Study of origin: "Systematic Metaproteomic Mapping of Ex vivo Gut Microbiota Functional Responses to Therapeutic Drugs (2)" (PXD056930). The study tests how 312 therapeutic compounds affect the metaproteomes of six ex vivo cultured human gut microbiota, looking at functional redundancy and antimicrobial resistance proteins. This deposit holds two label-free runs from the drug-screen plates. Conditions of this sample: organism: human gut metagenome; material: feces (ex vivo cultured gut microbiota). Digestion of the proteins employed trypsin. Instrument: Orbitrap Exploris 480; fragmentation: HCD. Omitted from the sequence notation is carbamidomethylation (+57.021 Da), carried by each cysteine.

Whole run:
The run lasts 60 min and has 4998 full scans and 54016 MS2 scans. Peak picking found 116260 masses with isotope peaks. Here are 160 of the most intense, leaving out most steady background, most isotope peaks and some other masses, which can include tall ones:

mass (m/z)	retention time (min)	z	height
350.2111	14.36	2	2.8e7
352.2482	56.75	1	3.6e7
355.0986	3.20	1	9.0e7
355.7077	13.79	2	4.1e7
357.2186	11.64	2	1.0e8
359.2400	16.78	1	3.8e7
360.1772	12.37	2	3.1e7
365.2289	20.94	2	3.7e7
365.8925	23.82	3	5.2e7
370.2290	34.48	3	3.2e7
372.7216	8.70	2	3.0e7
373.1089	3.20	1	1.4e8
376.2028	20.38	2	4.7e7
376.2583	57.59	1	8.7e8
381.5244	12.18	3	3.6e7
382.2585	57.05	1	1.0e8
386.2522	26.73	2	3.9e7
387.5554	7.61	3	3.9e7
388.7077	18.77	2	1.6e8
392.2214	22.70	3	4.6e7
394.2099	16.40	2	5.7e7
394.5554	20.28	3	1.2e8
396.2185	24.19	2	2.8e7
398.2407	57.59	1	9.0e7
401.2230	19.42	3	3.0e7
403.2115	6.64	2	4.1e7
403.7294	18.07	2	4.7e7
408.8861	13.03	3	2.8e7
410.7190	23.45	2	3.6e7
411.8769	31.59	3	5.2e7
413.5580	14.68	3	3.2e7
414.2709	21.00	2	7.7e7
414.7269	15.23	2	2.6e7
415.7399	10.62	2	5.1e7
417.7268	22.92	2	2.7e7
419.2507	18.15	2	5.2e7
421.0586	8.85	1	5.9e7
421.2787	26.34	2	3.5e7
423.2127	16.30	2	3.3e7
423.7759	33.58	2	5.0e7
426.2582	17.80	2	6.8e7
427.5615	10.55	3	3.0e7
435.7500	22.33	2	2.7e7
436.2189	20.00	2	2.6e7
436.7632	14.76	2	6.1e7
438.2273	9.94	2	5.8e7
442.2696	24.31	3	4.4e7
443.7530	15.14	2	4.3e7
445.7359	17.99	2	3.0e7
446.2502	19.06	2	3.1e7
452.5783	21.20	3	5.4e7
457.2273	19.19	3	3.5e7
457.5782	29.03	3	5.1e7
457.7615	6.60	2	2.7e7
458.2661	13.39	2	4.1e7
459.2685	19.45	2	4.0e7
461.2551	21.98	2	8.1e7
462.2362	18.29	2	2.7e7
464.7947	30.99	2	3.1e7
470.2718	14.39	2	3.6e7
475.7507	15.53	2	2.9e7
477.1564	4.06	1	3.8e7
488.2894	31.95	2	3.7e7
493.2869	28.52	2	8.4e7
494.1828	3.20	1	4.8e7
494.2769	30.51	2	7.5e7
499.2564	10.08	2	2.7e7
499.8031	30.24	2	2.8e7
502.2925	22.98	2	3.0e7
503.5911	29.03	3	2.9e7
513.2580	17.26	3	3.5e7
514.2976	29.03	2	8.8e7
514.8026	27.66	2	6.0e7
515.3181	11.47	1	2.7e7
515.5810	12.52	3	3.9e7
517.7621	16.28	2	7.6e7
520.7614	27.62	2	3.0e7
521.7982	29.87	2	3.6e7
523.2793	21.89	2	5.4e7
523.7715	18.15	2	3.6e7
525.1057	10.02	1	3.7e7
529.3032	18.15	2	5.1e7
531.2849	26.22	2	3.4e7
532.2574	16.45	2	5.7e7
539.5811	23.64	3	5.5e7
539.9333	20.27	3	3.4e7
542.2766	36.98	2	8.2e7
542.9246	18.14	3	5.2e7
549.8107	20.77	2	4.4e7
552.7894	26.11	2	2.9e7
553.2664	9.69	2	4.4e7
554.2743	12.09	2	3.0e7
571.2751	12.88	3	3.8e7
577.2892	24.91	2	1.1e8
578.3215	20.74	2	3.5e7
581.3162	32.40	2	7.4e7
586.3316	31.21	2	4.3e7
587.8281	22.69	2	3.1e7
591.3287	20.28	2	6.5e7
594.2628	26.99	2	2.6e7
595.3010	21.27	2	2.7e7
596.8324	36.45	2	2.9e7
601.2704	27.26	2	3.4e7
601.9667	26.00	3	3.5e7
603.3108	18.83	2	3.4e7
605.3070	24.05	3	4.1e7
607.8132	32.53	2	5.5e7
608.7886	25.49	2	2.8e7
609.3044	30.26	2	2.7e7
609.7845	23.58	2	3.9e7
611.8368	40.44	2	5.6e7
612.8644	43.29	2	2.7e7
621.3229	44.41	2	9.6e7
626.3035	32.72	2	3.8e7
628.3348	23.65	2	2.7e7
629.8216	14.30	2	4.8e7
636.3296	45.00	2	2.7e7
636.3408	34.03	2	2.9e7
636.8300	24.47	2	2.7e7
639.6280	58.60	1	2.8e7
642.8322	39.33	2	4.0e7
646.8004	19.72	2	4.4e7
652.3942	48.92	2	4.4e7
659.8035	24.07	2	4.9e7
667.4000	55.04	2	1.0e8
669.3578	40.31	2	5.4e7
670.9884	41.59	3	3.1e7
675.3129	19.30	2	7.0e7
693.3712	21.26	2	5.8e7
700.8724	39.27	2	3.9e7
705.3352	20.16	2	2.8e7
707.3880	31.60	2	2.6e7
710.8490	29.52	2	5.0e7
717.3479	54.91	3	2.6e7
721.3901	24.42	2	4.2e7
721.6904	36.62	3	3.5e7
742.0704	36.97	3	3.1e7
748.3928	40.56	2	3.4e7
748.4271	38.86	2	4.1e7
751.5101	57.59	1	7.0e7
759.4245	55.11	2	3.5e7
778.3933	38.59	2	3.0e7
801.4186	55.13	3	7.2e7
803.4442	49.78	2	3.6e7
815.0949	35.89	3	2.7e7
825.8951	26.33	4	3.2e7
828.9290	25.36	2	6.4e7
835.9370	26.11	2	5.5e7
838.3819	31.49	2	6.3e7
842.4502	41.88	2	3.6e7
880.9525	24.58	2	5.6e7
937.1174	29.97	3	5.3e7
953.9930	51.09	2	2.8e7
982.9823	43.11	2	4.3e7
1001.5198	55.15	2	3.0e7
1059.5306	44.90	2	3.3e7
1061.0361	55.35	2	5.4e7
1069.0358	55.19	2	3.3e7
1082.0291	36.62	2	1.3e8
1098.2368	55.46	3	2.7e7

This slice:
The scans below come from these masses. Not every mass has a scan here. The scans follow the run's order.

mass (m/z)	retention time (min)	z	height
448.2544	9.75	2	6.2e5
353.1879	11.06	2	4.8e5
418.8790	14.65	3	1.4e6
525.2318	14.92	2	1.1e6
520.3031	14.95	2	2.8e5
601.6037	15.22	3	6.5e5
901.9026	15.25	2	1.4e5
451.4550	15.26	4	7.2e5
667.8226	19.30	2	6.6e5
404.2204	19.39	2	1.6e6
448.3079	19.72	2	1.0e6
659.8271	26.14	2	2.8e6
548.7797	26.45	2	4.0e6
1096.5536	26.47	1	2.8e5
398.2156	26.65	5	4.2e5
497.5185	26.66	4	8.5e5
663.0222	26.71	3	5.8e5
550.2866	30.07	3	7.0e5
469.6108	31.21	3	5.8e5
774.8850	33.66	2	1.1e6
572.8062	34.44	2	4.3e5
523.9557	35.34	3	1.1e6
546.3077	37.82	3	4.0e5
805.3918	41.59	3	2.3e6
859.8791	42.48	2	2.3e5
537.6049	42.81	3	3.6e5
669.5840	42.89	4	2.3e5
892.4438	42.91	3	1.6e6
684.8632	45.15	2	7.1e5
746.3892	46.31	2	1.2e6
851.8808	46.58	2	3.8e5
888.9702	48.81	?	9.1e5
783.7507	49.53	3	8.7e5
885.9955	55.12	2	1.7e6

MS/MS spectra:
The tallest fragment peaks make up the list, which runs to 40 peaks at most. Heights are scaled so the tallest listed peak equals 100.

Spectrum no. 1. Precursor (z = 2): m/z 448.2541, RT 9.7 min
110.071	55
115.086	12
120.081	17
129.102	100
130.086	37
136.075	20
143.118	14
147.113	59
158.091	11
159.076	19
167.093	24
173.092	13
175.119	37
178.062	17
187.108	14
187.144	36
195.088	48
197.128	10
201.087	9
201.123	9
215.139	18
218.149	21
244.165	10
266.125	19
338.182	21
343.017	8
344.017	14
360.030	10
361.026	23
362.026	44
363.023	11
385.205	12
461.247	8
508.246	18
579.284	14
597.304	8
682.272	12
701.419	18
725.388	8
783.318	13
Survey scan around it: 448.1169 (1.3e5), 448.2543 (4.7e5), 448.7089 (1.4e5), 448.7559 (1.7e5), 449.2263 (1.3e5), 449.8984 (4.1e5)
Annotation: {"y1": 147.113, "y2": 218.149, "y7": 701.419, "b2": 195.088, "b3": 266.125, "b5": 508.246, "b6": 579.284, "y1-H2O": 129.102, "y1-NH3": 130.086, "y2-NH3": 201.123, "a2": 167.093, "internal ALEA": 385.205, "Imm-H": 110.071}
Sequence: GHALEAVAK
Conf.: 99%
Other contenders: none in contention

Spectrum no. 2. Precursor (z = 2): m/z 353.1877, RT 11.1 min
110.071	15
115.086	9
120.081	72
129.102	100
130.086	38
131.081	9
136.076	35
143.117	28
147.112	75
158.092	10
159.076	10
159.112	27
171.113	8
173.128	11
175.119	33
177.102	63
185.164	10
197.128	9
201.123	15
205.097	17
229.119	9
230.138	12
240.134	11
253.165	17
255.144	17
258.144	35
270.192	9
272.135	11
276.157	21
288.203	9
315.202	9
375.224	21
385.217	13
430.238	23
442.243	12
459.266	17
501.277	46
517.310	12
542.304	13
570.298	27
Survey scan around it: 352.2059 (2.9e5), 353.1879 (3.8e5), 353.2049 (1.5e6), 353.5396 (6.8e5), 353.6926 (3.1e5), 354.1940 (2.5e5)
Annotation: {"y1": 175.119, "y4": 430.238, "y5": 501.277, "b2": 205.097, "y1-NH3": 158.092, "y2-NH3": 255.144, "a2": 177.102, "Imm-F": 120.081}
Sequence: GFAASPR
Conf.: 30%
Other contenders: none in contention

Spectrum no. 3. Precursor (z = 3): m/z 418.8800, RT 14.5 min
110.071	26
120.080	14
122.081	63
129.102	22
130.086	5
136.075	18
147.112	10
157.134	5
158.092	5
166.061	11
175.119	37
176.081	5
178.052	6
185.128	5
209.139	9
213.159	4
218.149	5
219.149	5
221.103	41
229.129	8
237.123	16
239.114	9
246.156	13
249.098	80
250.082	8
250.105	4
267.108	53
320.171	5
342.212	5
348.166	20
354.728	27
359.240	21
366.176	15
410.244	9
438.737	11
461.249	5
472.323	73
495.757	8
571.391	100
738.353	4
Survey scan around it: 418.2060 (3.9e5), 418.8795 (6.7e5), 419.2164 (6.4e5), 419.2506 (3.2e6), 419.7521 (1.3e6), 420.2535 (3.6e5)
Annotation: {"y1": 175.119, "y7^2": 438.737, "y8^2": 495.757, "y1-NH3": 158.092, "a2": 237.123, "Imm-Y": 136.075}
Sequence: TYNPYTPSRR
Conf.: 90%
Other contenders: none in contention

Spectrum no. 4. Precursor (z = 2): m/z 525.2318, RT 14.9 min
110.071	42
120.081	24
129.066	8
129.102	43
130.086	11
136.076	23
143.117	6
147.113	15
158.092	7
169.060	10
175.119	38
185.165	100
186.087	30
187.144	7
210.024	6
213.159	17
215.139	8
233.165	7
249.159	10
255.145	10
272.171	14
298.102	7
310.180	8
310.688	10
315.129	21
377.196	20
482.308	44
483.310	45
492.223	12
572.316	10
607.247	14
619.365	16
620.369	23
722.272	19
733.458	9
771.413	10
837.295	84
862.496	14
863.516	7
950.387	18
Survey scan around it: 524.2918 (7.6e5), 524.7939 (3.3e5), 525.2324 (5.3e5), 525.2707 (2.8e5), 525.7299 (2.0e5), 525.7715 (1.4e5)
Annotation: {"y1": 175.119, "y3": 377.196, "y4": 492.223, "y5": 607.247, "y6": 722.272, "y7": 837.295, "y8": 950.387, "b2": 213.159, "y1-NH3": 158.092, "b3-H2O": 310.180, "a2": 185.165}
Sequence: VIDDDDAMR
Conf.: 99%
Other contenders: none in contention

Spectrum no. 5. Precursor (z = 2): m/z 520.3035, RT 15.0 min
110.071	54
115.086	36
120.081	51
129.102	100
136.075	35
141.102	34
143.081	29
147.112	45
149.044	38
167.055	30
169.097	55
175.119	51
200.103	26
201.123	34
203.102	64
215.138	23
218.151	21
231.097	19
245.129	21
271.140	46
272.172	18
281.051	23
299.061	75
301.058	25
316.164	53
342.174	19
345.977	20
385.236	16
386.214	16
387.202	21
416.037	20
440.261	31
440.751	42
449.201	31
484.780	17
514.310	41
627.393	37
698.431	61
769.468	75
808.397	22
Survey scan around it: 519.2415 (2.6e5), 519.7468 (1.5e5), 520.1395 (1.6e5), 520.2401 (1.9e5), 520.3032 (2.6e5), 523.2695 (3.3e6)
Annotation: {"y1": 175.119, "y2": 272.172, "y3": 386.214, "y4": 514.310, "y5": 627.393, "y6": 698.431, "y7": 769.468, "y7^2": 385.236, "y9^2": 484.780, "b2": 143.081, "b3": 271.140, "b4": 342.174, "y8-NH3^2": 440.751, "a2": 115.086}
Sequence: AAQAAIKNPR
Conf.: 99%
Other contenders: none in contention

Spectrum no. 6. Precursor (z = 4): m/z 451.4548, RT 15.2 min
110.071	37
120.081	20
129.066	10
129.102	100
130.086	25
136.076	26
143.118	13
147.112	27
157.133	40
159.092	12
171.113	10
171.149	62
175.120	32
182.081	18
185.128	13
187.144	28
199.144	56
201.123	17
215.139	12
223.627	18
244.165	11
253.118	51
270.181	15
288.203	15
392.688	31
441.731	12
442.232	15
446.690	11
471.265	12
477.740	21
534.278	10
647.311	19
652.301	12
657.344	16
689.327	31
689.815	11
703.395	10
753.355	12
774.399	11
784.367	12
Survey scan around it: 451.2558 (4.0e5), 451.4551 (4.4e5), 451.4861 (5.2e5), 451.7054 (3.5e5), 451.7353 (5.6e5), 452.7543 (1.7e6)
Annotation: {"y1": 175.120, "y5": 647.311, "y6": 784.367, "y6^2": 392.688, "y8^2": 477.740, "y9^2": 534.278, "Imm-H": 110.071}
Sequence: TTECEDLGIHDDKNR
Conf.: 90%
Other contenders: none in contention

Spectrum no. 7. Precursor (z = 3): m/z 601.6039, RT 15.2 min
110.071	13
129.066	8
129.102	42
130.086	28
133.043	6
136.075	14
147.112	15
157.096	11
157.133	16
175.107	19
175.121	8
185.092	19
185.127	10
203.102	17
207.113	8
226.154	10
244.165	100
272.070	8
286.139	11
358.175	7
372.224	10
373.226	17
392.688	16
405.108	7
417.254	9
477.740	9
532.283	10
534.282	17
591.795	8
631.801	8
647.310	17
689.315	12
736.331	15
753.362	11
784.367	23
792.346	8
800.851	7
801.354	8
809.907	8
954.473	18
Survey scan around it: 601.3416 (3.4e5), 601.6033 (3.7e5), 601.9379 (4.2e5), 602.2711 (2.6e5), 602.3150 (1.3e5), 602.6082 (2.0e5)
Same neutral mass as scan 6, at another charge and at about the same time. Shared peaks include that scan's y1, y5, y6, y6^2, y8^2 and y9^2.
Annotation: {"y1": 175.121, "y3": 417.254, "y4": 532.283, "y5": 647.310, "y6": 784.367, "y6^2": 392.688, "y8": 954.473, "y8^2": 477.740, "y9^2": 534.282, "y10^2": 591.795, "y12^2": 736.331, "y13^2": 800.851, "b2": 203.102, "y13-NH3^2": 792.346, "b2-H2O": 185.092, "a2": 175.107, "internal DLG": 286.139, "internal CED": 405.108, "Imm-H": 110.071, "Imm-C(cam)": 133.043, "y13^2 M+1": 801.354}
Sequence: TTECEDLGIHDDKNR
Conf.: 99%
Other contenders: none in contention

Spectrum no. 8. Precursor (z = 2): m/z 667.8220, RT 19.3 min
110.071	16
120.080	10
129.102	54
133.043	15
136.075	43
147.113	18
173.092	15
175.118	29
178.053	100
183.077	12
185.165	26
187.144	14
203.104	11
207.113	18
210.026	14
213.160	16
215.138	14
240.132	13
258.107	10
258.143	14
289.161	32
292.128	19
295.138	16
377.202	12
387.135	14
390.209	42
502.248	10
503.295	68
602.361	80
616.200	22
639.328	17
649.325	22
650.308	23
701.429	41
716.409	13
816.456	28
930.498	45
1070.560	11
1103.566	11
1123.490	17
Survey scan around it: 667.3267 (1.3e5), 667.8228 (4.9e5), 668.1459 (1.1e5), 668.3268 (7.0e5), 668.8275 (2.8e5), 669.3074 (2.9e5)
Annotation: {"y1": 175.118, "y3": 289.161, "y4": 390.209, "y5": 503.295, "y6": 602.361, "y7": 701.429, "y8": 816.456, "y9": 930.498, "b3": 258.107, "y11-CH4SO": 1070.560, "b2-H2O": 183.077, "b4-H2O": 387.135, "b6-H2O": 616.200, "a2": 173.092, "internal VL-CO": 185.165, "internal LT-CO": 187.144, "internal VL": 213.160, "internal LT": 215.138}
Sequence: EAGM(ox)NDVVLTGGR
Conf.: 99%
Other contenders: none in contention

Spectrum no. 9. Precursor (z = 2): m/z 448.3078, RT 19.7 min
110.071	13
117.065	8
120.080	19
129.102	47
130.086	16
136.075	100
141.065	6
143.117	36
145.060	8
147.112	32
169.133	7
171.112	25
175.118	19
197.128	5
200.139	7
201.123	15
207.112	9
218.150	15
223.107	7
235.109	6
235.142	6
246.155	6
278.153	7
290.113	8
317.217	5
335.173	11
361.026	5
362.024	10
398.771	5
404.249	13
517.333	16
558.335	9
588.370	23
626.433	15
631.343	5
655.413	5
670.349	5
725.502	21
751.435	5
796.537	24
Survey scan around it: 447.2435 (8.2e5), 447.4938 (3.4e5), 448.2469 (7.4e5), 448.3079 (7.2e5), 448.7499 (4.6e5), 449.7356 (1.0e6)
Annotation: {"y1": 147.112, "y5": 626.433, "y6": 725.502, "y7": 796.537, "y7^2": 398.771, "b2": 171.112, "y1-H2O": 129.102, "y1-NH3": 130.086, "a2": 143.117}
Sequence: VAVLRPLK
Conf.: 98%
Other contenders: none in contention
Probable co-eluting peptide: GSYAISVAK (2+), giving b2 145.060, y2 218.150, y3 317.217, y4 404.249, y5 517.333, y6 588.370, y7 751.435

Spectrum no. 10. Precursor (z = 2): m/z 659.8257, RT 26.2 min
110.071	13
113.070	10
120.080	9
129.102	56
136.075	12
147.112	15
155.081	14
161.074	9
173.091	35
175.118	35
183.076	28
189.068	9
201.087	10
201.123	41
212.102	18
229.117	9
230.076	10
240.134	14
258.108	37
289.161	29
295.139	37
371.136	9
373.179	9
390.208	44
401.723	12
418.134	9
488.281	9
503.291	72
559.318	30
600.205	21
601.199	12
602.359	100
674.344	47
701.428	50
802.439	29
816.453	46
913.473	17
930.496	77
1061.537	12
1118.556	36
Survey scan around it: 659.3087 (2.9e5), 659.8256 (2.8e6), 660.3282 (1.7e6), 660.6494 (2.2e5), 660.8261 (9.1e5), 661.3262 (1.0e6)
Against scan 8, the neutral mass is about 15.99 Da lighter. Shared peaks include that scan's y1, y3, y4, y5, y6, y7, y8 and y9.
Annotation: {"y1": 175.118, "y3": 289.161, "y4": 390.208, "y5": 503.291, "y6": 602.359, "y7": 701.428, "y8": 816.453, "y9": 930.496, "y10": 1061.537, "y11": 1118.556, "b2": 201.087, "b3": 258.108, "y4-NH3": 373.179, "y9-NH3": 913.473, "b2-H2O": 183.076, "b4-H2O": 371.136, "b6-H2O": 600.205, "a2": 173.091, "internal GM-CO": 161.074, "internal GM": 189.068, "internal ND": 230.076, "internal GMND": 418.134}
Sequence: EAGMNDVVLTGGR
Conf.: 99%
Other contenders: none in contention

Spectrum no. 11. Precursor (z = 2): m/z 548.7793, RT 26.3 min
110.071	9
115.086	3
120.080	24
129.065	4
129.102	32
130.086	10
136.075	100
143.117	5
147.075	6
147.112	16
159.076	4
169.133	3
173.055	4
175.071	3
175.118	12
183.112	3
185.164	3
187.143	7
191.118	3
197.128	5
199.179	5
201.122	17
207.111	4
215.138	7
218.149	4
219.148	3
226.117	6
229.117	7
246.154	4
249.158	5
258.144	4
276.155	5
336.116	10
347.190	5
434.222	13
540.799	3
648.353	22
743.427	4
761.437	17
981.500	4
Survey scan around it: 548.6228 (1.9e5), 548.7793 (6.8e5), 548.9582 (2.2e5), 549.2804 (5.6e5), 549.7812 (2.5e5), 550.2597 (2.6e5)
Annotation: {"y1": 147.112, "y2": 276.155, "y3": 347.190, "y4": 434.222, "y6": 648.353, "y7": 761.437, "b2": 173.055, "b3": 336.116, "y1-H2O": 129.102, "y1-NH3": 130.086, "y2-H2O": 258.144, "y7-H2O": 743.427, "internal SA": 159.076, "internal IS-H2O": 183.112, "internal LT-CO": 187.143, "internal LT-H2O": 197.128, "internal IS": 201.122, "internal LT": 215.138, "Imm-Y": 136.075}
Sequence: DGYLTISAEK
Conf.: 99%
Other contenders: none in contention

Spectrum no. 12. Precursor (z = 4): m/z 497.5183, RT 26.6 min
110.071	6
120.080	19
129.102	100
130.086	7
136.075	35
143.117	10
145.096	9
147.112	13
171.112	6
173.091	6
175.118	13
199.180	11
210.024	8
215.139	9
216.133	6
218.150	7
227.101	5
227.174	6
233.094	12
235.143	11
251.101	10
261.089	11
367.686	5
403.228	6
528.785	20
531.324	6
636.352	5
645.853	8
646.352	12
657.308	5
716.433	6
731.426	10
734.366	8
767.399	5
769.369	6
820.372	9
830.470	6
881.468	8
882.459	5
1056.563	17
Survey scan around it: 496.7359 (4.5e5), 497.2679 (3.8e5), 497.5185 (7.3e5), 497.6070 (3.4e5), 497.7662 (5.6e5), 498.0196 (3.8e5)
Annotation: {"y1": 175.118, "y3": 403.228, "y4": 531.324, "y5": 646.352, "y7": 830.470, "y9": 1056.563, "y9^2": 528.785, "y11^2": 636.352}
Sequence: VKMEIDSKPEALDKLDR
Conf.: 90%
Other contenders: none in contention

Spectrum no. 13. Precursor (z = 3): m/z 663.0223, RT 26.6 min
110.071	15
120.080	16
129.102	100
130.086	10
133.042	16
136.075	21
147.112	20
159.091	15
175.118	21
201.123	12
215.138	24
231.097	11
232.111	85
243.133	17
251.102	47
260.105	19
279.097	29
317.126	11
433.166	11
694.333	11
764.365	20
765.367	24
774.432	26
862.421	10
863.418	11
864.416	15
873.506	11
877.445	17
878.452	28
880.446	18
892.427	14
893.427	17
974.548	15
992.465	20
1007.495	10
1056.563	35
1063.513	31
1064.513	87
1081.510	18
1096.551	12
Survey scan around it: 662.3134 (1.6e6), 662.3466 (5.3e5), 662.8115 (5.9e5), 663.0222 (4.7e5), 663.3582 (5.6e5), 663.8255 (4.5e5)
Annotation: {"y1": 175.118, "y9": 1056.563, "y15^2": 880.446}
Sequence: VKMEIDSKPEALDKLDR
Conf.: 60%
Other contenders: none in contention

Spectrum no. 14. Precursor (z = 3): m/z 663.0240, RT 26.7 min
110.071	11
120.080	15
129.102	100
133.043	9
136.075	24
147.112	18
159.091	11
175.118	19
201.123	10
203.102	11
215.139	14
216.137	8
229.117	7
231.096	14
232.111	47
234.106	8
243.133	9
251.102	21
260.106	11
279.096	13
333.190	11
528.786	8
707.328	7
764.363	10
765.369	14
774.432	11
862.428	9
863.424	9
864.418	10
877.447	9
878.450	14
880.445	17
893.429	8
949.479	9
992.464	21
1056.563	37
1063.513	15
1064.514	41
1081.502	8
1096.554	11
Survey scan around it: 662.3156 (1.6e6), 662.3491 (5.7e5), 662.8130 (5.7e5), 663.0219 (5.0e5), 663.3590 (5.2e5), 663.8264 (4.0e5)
The same neutral mass as scan 12, at another charge and at about the same time. Recurring here: that scan's y1, y9 and y9^2.
Annotation: {"y1": 175.118, "y9": 1056.563, "y9^2": 528.786, "y15^2": 880.445}
Sequence: VKMEIDSKPEALDKLDR
Conf.: 60%
Other contenders: none in contention

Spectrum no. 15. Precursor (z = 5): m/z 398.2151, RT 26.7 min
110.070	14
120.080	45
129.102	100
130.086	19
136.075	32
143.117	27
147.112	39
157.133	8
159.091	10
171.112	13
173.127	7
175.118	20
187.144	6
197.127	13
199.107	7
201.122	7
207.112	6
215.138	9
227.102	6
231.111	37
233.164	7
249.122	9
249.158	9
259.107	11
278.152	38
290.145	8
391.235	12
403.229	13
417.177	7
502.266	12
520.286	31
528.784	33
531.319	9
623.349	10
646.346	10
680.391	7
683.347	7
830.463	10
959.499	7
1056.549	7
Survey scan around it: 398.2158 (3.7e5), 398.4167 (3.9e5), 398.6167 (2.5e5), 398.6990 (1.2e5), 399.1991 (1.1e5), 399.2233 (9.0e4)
The same neutral mass as scan 12, at another charge and at about the same time. Shared peaks include scan 12's y1, y3, y4, y5, y7, y9 and y9^2.
Annotation: {"y1": 175.118, "y2": 290.145, "y3": 403.229, "y4": 531.319, "y5": 646.346, "y7": 830.463, "y8": 959.499, "y9": 1056.549, "y9^2": 528.784}
Sequence: VKMEIDSKPEALDKLDR
Conf.: 99%
Other contenders: none in contention

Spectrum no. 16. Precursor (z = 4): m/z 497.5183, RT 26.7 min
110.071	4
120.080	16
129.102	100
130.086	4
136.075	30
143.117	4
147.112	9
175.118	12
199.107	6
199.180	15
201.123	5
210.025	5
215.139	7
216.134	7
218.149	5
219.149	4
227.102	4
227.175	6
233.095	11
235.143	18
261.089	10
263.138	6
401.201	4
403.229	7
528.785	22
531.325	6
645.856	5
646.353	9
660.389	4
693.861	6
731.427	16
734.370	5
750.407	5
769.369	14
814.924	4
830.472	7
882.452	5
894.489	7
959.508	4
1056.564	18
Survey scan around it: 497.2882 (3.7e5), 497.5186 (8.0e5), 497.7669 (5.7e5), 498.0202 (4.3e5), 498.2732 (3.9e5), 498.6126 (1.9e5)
The same precursor as scan 12 and at about the same time. Shared peaks include that scan's y1, y3, y4, y5, y7, y9 and y9^2.
Annotation: {"y1": 175.118, "y3": 403.229, "y4": 531.325, "y5": 646.353, "y7": 830.472, "y8": 959.508, "y9": 1056.564, "y9^2": 528.785, "y12^2": 693.861, "y13^2": 750.407, "y14^2": 814.924}
Sequence: VKMEIDSKPEALDKLDR
Conf.: 99%
Other contenders: none in contention

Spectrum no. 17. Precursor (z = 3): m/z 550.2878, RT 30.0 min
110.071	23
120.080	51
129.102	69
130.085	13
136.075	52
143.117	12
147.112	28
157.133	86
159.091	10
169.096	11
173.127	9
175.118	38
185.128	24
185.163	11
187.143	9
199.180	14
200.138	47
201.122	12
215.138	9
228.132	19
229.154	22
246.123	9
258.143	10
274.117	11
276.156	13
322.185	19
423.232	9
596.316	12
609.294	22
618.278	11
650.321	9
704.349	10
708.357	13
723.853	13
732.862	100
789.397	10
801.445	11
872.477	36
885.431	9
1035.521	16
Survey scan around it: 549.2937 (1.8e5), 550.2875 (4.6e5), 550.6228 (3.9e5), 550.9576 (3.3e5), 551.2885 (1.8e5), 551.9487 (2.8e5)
Annotation: {"y1": 175.118, "y2": 322.185, "y3": 423.232, "y5": 609.294, "y6": 708.357, "y9": 1035.521, "y10^2": 596.316, "y12^2": 704.349, "y13^2": 732.862, "y14^2": 789.397, "b2": 185.128, "y13-H2O^2": 723.853, "a2": 157.133, "Imm-F": 120.080}
Sequence: ALGTDRPVMVGETFR
Conf.: 99%
Other contenders: none in contention

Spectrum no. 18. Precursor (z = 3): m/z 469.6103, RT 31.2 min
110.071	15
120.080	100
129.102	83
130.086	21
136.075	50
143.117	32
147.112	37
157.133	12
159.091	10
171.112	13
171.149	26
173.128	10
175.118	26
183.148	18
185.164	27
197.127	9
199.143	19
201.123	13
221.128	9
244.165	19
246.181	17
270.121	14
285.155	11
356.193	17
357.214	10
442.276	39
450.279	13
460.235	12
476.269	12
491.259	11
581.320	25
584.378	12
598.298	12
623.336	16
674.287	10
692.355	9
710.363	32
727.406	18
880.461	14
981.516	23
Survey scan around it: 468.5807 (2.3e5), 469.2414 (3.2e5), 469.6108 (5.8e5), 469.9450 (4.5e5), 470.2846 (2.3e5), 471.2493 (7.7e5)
Annotation: {"y1": 147.112, "y3": 450.279, "y4": 581.320, "y5": 710.363, "y7": 880.461, "y8": 981.516, "y8^2": 491.259, "b6": 584.378, "y1-H2O": 129.102, "y1-NH3": 130.086, "y5-H2O": 692.355, "internal VVTG": 357.214, "Imm-F": 120.080}
Sequence: KVVVTGIEMFRK
Conf.: 99%
Other contenders: none in contention

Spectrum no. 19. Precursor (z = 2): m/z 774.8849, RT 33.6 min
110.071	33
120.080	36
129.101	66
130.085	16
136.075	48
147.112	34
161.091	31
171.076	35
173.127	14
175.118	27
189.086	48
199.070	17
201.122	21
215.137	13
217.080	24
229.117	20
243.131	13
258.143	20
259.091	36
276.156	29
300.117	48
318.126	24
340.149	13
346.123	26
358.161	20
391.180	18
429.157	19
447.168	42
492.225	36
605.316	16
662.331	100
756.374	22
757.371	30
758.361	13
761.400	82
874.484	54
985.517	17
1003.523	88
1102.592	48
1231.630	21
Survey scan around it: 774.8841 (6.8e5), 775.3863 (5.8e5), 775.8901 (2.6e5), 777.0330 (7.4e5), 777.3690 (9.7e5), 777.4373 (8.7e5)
Annotation: {"y1": 147.112, "y7": 874.484, "y8": 1003.523, "y10": 1231.630, "b3": 318.126, "y1-H2O": 129.101, "y1-NH3": 130.085, "y8-H2O": 985.517, "b3-H2O": 300.117, "internal IDE-H2O": 340.149, "internal IDE": 358.161, "Imm-H": 110.071, "Imm-F": 120.080}
Sequence: ETSIDESDIHKFK
Conf.: 65%
Other contenders: none in contention

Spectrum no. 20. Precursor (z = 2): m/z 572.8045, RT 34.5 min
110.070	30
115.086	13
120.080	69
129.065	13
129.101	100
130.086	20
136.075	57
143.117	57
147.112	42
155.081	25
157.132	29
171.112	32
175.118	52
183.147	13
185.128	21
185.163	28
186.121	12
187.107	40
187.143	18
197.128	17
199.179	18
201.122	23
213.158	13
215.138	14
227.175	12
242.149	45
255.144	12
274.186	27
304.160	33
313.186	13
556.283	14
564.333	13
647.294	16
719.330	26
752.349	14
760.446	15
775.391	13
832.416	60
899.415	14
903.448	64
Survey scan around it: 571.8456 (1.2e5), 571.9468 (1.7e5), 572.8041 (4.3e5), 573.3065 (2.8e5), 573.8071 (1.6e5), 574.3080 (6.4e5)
Annotation: {"y1": 147.112, "y6": 719.330, "y7": 832.416, "y8": 903.448, "b2": 129.065, "b3": 242.149, "b4": 313.186, "b8": 752.349, "b9": 899.415, "y1-H2O": 129.101, "y1-NH3": 130.086, "Imm-F": 120.080}
Sequence: AGIALNDN(-nh3)FVK
Conf.: 35%
Other contenders: AGIALN(-nh3)DNFVK, probability 35%

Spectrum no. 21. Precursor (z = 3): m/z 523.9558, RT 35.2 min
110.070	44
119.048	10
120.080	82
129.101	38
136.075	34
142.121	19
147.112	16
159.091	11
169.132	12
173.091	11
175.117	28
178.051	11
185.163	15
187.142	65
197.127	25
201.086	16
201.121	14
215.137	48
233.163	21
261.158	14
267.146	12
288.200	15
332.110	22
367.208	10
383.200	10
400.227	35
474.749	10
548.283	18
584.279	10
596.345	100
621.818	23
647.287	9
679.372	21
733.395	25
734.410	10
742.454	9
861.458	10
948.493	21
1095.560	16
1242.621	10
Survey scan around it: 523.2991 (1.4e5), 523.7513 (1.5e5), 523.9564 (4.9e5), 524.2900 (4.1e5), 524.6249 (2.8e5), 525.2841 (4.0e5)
Annotation: {"y1": 175.117, "y3": 400.227, "y5": 596.345, "y6^2": 367.208, "y7": 861.458, "y8": 948.493, "y8^2": 474.749, "y9": 1095.560, "y9^2": 548.283, "y10": 1242.621, "y10^2": 621.818, "b2": 215.137, "y3-NH3": 383.200, "b2-H2O": 197.127, "a2": 187.142, "internal IF-CO": 233.163, "internal IF": 261.158, "Imm-H": 110.070, "Imm-F": 120.080}
Sequence: ITIFFSQHPVPQR
Conf.: 99%
Other contenders: none in contention

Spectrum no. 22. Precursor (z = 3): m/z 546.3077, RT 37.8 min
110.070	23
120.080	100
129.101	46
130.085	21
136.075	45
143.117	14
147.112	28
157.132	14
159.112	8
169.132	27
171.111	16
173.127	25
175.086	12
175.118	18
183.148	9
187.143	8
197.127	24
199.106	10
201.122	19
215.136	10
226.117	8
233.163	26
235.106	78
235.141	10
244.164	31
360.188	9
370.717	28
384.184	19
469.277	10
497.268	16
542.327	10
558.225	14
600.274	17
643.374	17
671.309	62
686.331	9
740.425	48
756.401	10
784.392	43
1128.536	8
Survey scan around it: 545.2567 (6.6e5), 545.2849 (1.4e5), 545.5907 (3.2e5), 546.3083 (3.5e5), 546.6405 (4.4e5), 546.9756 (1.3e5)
Annotation: {"y1": 147.112, "y2": 244.164, "y5": 542.327, "y6": 643.374, "y7": 740.425, "y7^2": 370.717, "b2": 201.122, "b5": 600.274, "b6": 671.309, "b7": 784.392, "y1-H2O": 129.101, "y1-NH3": 130.085, "a2": 173.127, "a7": 756.401, "internal PT-CO": 171.111, "internal PT": 199.106, "internal PTGQ": 384.184, "internal PTGQL": 497.268, "Imm-H": 110.070, "Imm-F": 120.080}
Sequence: ISDHFAIIPTGQLPK
Conf.: 99%
Other contenders: none in contention

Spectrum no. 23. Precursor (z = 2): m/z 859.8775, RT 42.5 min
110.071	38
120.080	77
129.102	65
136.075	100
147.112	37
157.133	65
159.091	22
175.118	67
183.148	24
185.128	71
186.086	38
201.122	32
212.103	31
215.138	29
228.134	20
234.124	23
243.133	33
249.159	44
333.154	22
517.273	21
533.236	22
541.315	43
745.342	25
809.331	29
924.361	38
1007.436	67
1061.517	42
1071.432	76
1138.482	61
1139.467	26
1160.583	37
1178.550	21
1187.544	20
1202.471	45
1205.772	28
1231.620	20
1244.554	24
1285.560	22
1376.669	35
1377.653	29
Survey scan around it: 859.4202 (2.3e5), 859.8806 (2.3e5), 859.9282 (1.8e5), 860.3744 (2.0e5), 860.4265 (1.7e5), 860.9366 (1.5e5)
Annotation: {"y1": 175.118, "y7": 809.331, "y8": 924.361, "y9": 1071.432, "y10": 1202.471, "b2": 185.128, "b5": 517.273, "y7-CH4SO": 745.342, "y9-CH4SO": 1007.436, "a2": 157.133, "internal ANF": 333.154, "Imm-F": 120.080}
Sequence: ALANFMFDSDDAM(ox)VR
Conf.: 90%
Other contenders: none in contention

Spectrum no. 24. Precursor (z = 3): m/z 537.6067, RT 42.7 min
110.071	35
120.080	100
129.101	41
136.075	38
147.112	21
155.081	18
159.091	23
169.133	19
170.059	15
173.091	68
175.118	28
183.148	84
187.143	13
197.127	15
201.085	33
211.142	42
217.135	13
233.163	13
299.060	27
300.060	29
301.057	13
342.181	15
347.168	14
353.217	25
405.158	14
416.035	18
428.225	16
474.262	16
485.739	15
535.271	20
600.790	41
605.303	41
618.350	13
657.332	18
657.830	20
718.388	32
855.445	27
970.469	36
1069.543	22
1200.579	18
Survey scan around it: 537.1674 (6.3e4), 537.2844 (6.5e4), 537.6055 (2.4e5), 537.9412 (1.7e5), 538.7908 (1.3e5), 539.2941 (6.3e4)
Annotation: {"y1": 175.118, "y4": 474.262, "y5": 605.303, "y6": 718.388, "y7": 855.445, "y7^2": 428.225, "y8": 970.469, "y8^2": 485.739, "y9": 1069.543, "y9^2": 535.271, "y10": 1200.579, "y10^2": 600.790, "y11^2": 657.332, "b2": 201.085, "a2": 173.091, "internal PI-CO": 183.148, "internal PI": 211.142, "internal PIM": 342.181, "Imm-H": 110.071, "y11^2 M+1": 657.830}
Sequence: AEPIMVDHLMEAVR
Conf.: 99%
Other contenders: none in contention

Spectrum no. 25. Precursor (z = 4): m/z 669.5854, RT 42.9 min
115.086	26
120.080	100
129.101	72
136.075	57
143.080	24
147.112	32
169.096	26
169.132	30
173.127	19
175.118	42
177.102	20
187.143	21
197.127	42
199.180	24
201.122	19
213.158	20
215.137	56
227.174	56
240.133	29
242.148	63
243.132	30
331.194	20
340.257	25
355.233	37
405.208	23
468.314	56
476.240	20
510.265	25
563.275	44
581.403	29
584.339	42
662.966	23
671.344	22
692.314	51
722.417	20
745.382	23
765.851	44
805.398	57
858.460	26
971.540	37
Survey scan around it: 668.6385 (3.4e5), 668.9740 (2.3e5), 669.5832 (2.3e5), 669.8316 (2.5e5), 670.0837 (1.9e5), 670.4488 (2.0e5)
Annotation: {"y1": 147.112, "y4": 405.208, "y5": 476.240, "y6": 563.275, "y7": 692.314, "y8": 805.398, "b2": 143.080, "b3": 240.133, "b7": 510.265, "y1-H2O": 129.101, "a2": 115.086, "Imm-F": 120.080}
Sequence: AAPAAGAAAAAEEKTEFDVVLESAGSNK
Conf.: 90%
Other contenders: none in contention

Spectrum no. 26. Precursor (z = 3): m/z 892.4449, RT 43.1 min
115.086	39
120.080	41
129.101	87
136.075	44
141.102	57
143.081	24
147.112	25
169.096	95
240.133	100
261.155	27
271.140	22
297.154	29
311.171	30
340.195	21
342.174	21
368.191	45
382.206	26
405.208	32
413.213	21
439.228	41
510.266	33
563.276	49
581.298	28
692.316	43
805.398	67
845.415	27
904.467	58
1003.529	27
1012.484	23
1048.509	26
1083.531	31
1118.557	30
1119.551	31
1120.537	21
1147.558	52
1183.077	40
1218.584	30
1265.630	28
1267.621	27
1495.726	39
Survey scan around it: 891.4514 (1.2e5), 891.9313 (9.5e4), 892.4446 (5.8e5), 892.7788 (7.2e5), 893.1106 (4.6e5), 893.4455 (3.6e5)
Same neutral mass as scan 25, at another charge and at about the same time. Recurring here: scan 25's b2, b3, b7, y1, y4, y6, y7 and y8.
Annotation: {"y1": 147.112, "y2": 261.155, "y4": 405.208, "y6": 563.276, "y7": 692.316, "y8": 805.398, "y9": 904.467, "y10": 1003.529, "y11": 1118.557, "y12": 1265.630, "y14": 1495.726, "y19^2": 1012.484, "y21^2": 1083.531, "y23^2": 1147.558, "y24^2": 1183.077, "y25^2": 1218.584, "b2": 143.081, "b3": 240.133, "b4": 311.171, "b5": 382.206, "b6": 439.228, "b7": 510.266, "b8": 581.298, "y1-H2O": 129.101, "b22-NH3^2": 1048.509, "a2": 115.086, "internal AP-CO": 141.102, "internal AP": 169.096, "internal AAGA": 271.140, "internal PAAG": 297.154, "internal PAAGA": 368.191, "Imm-F": 120.080, "y11 M+1": 1119.551}
Sequence: AAPAAGAAAAAEEKTEFDVVLESAGSNK
Conf.: 99%
Other contenders: none in contention

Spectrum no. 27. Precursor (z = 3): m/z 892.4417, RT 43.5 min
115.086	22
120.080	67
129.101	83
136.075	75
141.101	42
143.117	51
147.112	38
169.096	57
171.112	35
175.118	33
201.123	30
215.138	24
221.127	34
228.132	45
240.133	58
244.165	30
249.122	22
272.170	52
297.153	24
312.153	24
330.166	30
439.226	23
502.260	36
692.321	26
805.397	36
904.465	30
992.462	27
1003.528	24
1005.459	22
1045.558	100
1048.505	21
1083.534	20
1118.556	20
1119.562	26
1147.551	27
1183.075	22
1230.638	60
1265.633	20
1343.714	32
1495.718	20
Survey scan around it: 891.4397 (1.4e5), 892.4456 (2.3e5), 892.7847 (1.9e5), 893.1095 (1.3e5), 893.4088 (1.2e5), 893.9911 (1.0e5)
Same neutral mass as scan 25, in a different charge state. Recurring here: scan 25's b3, y1, y7 and y8.
Annotation: {"y1": 147.112, "y7": 692.321, "y8": 805.397, "y9": 904.465, "y10": 1003.528, "y11": 1118.556, "y12": 1265.633, "y14": 1495.718, "y21^2": 1083.534, "y23^2": 1147.551, "y24^2": 1183.075, "b3": 240.133, "b6": 439.226, "y1-H2O": 129.101, "b22-NH3^2": 1048.505, "a2": 115.086, "internal PAAG": 297.153, "internal LES-H2O": 312.153, "internal LES": 330.166, "Imm-F": 120.080, "y11 M+1": 1119.562}
Sequence: AAPAAGAAAAAEEKTEFDVVLESAGSNK
Conf.: 90%
Other contenders: none in contention

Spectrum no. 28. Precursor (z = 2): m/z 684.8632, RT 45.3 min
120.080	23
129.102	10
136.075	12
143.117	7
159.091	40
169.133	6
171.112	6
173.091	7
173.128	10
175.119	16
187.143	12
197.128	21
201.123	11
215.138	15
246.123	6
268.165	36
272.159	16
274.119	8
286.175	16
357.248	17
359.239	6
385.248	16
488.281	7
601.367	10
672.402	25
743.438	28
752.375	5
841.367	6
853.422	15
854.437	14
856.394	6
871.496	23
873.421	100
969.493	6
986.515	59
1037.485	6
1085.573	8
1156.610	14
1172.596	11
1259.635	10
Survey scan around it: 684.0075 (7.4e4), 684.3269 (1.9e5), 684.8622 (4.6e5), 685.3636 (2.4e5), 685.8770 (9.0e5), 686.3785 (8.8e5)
Annotation: {"y1": 175.119, "y6": 752.375, "y7": 853.422, "b2": 201.123, "a2": 173.128, "Imm-F": 120.080}
Sequence: LSTTITGLEMFR
Conf.: 90%
Other contenders: none in contention

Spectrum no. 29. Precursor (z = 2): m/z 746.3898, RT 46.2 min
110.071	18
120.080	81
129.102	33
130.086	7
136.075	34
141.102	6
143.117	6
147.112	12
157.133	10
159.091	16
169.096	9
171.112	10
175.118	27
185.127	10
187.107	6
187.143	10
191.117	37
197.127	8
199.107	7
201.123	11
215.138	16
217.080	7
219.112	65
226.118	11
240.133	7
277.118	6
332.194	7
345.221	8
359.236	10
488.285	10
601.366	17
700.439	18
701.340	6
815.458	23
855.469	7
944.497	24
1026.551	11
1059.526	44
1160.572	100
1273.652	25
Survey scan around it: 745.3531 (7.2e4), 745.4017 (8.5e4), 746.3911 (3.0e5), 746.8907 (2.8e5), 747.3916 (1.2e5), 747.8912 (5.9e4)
Annotation: {"y1": 175.118, "y3": 359.236, "y4": 488.285, "y5": 601.366, "y6": 700.439, "y7": 815.458, "y8": 944.497, "y9": 1059.526, "y10": 1160.572, "y11": 1273.652, "b2": 219.112, "b3": 332.194, "a2": 191.117, "internal AI-CO": 157.133, "internal AI": 185.127, "internal IT-CO": 187.143, "internal IT-H2O": 197.127, "internal IT": 215.138, "internal TD": 217.080, "Imm-F": 120.080}
Sequence: FAITDEDVIELAR
Conf.: 99%
Other contenders: none in contention

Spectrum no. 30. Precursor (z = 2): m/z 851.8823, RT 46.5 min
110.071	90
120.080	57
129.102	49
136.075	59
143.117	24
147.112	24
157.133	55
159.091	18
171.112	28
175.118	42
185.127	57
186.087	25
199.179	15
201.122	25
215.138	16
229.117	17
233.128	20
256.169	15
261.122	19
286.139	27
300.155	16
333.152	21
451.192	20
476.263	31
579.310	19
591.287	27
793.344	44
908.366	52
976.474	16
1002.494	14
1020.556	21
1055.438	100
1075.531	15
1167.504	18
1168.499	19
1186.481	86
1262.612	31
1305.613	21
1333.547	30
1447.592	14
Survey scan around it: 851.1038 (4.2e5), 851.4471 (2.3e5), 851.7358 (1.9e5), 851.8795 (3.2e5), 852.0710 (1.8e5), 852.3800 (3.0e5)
Compared with scan 23, the neutral mass is about 15.99 Da lighter. Shared peaks include scan 23's b2 and y1. Moved by the same mass: scan 23's y7 to 793.344, y8 to 908.366, y9 to 1055.438, y10 to 1186.481.
Annotation: {"y1": 175.118, "y4": 476.263, "y5": 591.287, "y7": 793.344, "y8": 908.366, "y9": 1055.438, "y10": 1186.481, "y11": 1333.547, "y12": 1447.592, "b2": 185.127, "a2": 157.133, "internal AN": 186.087, "internal ANF": 333.152, "Imm-F": 120.080}
Sequence: ALANFMFDSDDAMVR
Conf.: 99%
Other contenders: none in contention

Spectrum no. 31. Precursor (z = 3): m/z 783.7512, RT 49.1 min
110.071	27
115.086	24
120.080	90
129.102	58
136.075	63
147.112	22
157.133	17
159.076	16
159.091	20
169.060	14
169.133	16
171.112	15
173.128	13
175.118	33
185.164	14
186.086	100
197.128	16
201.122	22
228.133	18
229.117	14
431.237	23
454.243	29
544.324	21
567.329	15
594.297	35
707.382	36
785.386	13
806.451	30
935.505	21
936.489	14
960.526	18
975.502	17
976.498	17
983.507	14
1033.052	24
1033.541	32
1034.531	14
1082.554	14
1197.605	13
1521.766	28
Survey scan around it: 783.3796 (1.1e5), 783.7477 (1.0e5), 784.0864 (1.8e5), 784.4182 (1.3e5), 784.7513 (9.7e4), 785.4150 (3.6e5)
Annotation: {"y1": 175.118, "y3": 431.237, "y4": 594.297, "y5": 707.382, "y6": 806.451, "y8": 1082.554, "y12": 1521.766, "y17^2": 1033.052, "b2": 186.086, "y16-H2O^2": 975.502, "b2-NH3": 169.060, "internal VP-CO": 169.133, "internal VP": 197.128, "internal EV-CO": 201.122, "internal EV": 229.117, "internal PPVHL": 544.324, "Imm-H": 110.071, "Imm-F": 120.080, "Imm-Y": 136.075}
Sequence: ANVPPVHLPEVNFEVLYQQR
Conf.: 99%
Other contenders: none in contention

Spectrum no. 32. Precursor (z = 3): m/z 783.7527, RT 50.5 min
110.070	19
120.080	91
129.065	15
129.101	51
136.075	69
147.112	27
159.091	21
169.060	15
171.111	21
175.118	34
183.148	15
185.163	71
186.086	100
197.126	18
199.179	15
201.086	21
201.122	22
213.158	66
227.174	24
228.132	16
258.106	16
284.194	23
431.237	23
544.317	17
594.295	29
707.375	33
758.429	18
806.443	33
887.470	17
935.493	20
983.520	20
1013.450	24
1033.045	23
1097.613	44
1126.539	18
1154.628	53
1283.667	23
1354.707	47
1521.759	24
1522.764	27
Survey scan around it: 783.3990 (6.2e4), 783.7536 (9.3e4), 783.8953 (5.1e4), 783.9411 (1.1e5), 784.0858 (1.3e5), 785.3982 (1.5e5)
Same precursor as scan 31. Shared peaks include scan 31's b2, y1, y3, y4, y5, y6, y12 and y17^2.
Annotation: {"y1": 175.118, "y3": 431.237, "y4": 594.295, "y5": 707.375, "y6": 806.443, "y7": 935.493, "y12": 1521.759, "y17^2": 1033.045, "b2": 186.086, "b2-NH3": 169.060, "internal VL-CO": 185.163, "internal VP": 197.126, "internal VL": 213.158, "internal PPVHL": 544.317, "Imm-H": 110.070, "Imm-F": 120.080, "Imm-Y": 136.075, "y12 M+1": 1522.764}
Sequence: ANVPPVHLPEVNFEVLYQQR
Conf.: 90%
Other contenders: none in contention

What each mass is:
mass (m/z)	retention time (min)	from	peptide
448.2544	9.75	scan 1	GHALEAVAK
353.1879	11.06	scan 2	GFAASPR (only a guess)
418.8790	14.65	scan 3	TYNPYTPSRR
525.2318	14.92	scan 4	VIDDDDAMR
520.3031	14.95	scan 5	AAQAAIKNPR
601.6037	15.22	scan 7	TTECEDLGIHDDKNR
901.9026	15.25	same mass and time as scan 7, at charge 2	TTECEDLGIHDDKNR
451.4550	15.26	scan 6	TTECEDLGIHDDKNR
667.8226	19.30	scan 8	EAGM(ox)NDVVLTGGR
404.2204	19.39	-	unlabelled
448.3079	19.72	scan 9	VAVLRPLK
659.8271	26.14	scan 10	EAGMNDVVLTGGR
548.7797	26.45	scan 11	DGYLTISAEK
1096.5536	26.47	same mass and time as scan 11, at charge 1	DGYLTISAEK
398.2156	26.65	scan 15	VKMEIDSKPEALDKLDR
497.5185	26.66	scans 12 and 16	VKMEIDSKPEALDKLDR
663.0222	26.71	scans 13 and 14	VKMEIDSKPEALDKLDR (uncertain)
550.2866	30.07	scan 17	ALGTDRPVMVGETFR
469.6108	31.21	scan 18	KVVVTGIEMFRK
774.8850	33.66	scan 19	ETSIDESDIHKFK (uncertain)
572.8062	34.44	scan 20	AGIALNDN(-nh3)FVK (only a guess)
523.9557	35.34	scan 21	ITIFFSQHPVPQR
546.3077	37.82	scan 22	ISDHFAIIPTGQLPK
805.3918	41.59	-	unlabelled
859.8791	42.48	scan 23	ALANFMFDSDDAM(ox)VR
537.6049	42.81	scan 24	AEPIMVDHLMEAVR
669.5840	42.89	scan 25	AAPAAGAAAAAEEKTEFDVVLESAGSNK
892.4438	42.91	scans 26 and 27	AAPAAGAAAAAEEKTEFDVVLESAGSNK
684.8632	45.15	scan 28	LSTTITGLEMFR
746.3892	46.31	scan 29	FAITDEDVIELAR
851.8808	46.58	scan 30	ALANFMFDSDDAMVR
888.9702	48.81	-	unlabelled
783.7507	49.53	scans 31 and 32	ANVPPVHLPEVNFEVLYQQR
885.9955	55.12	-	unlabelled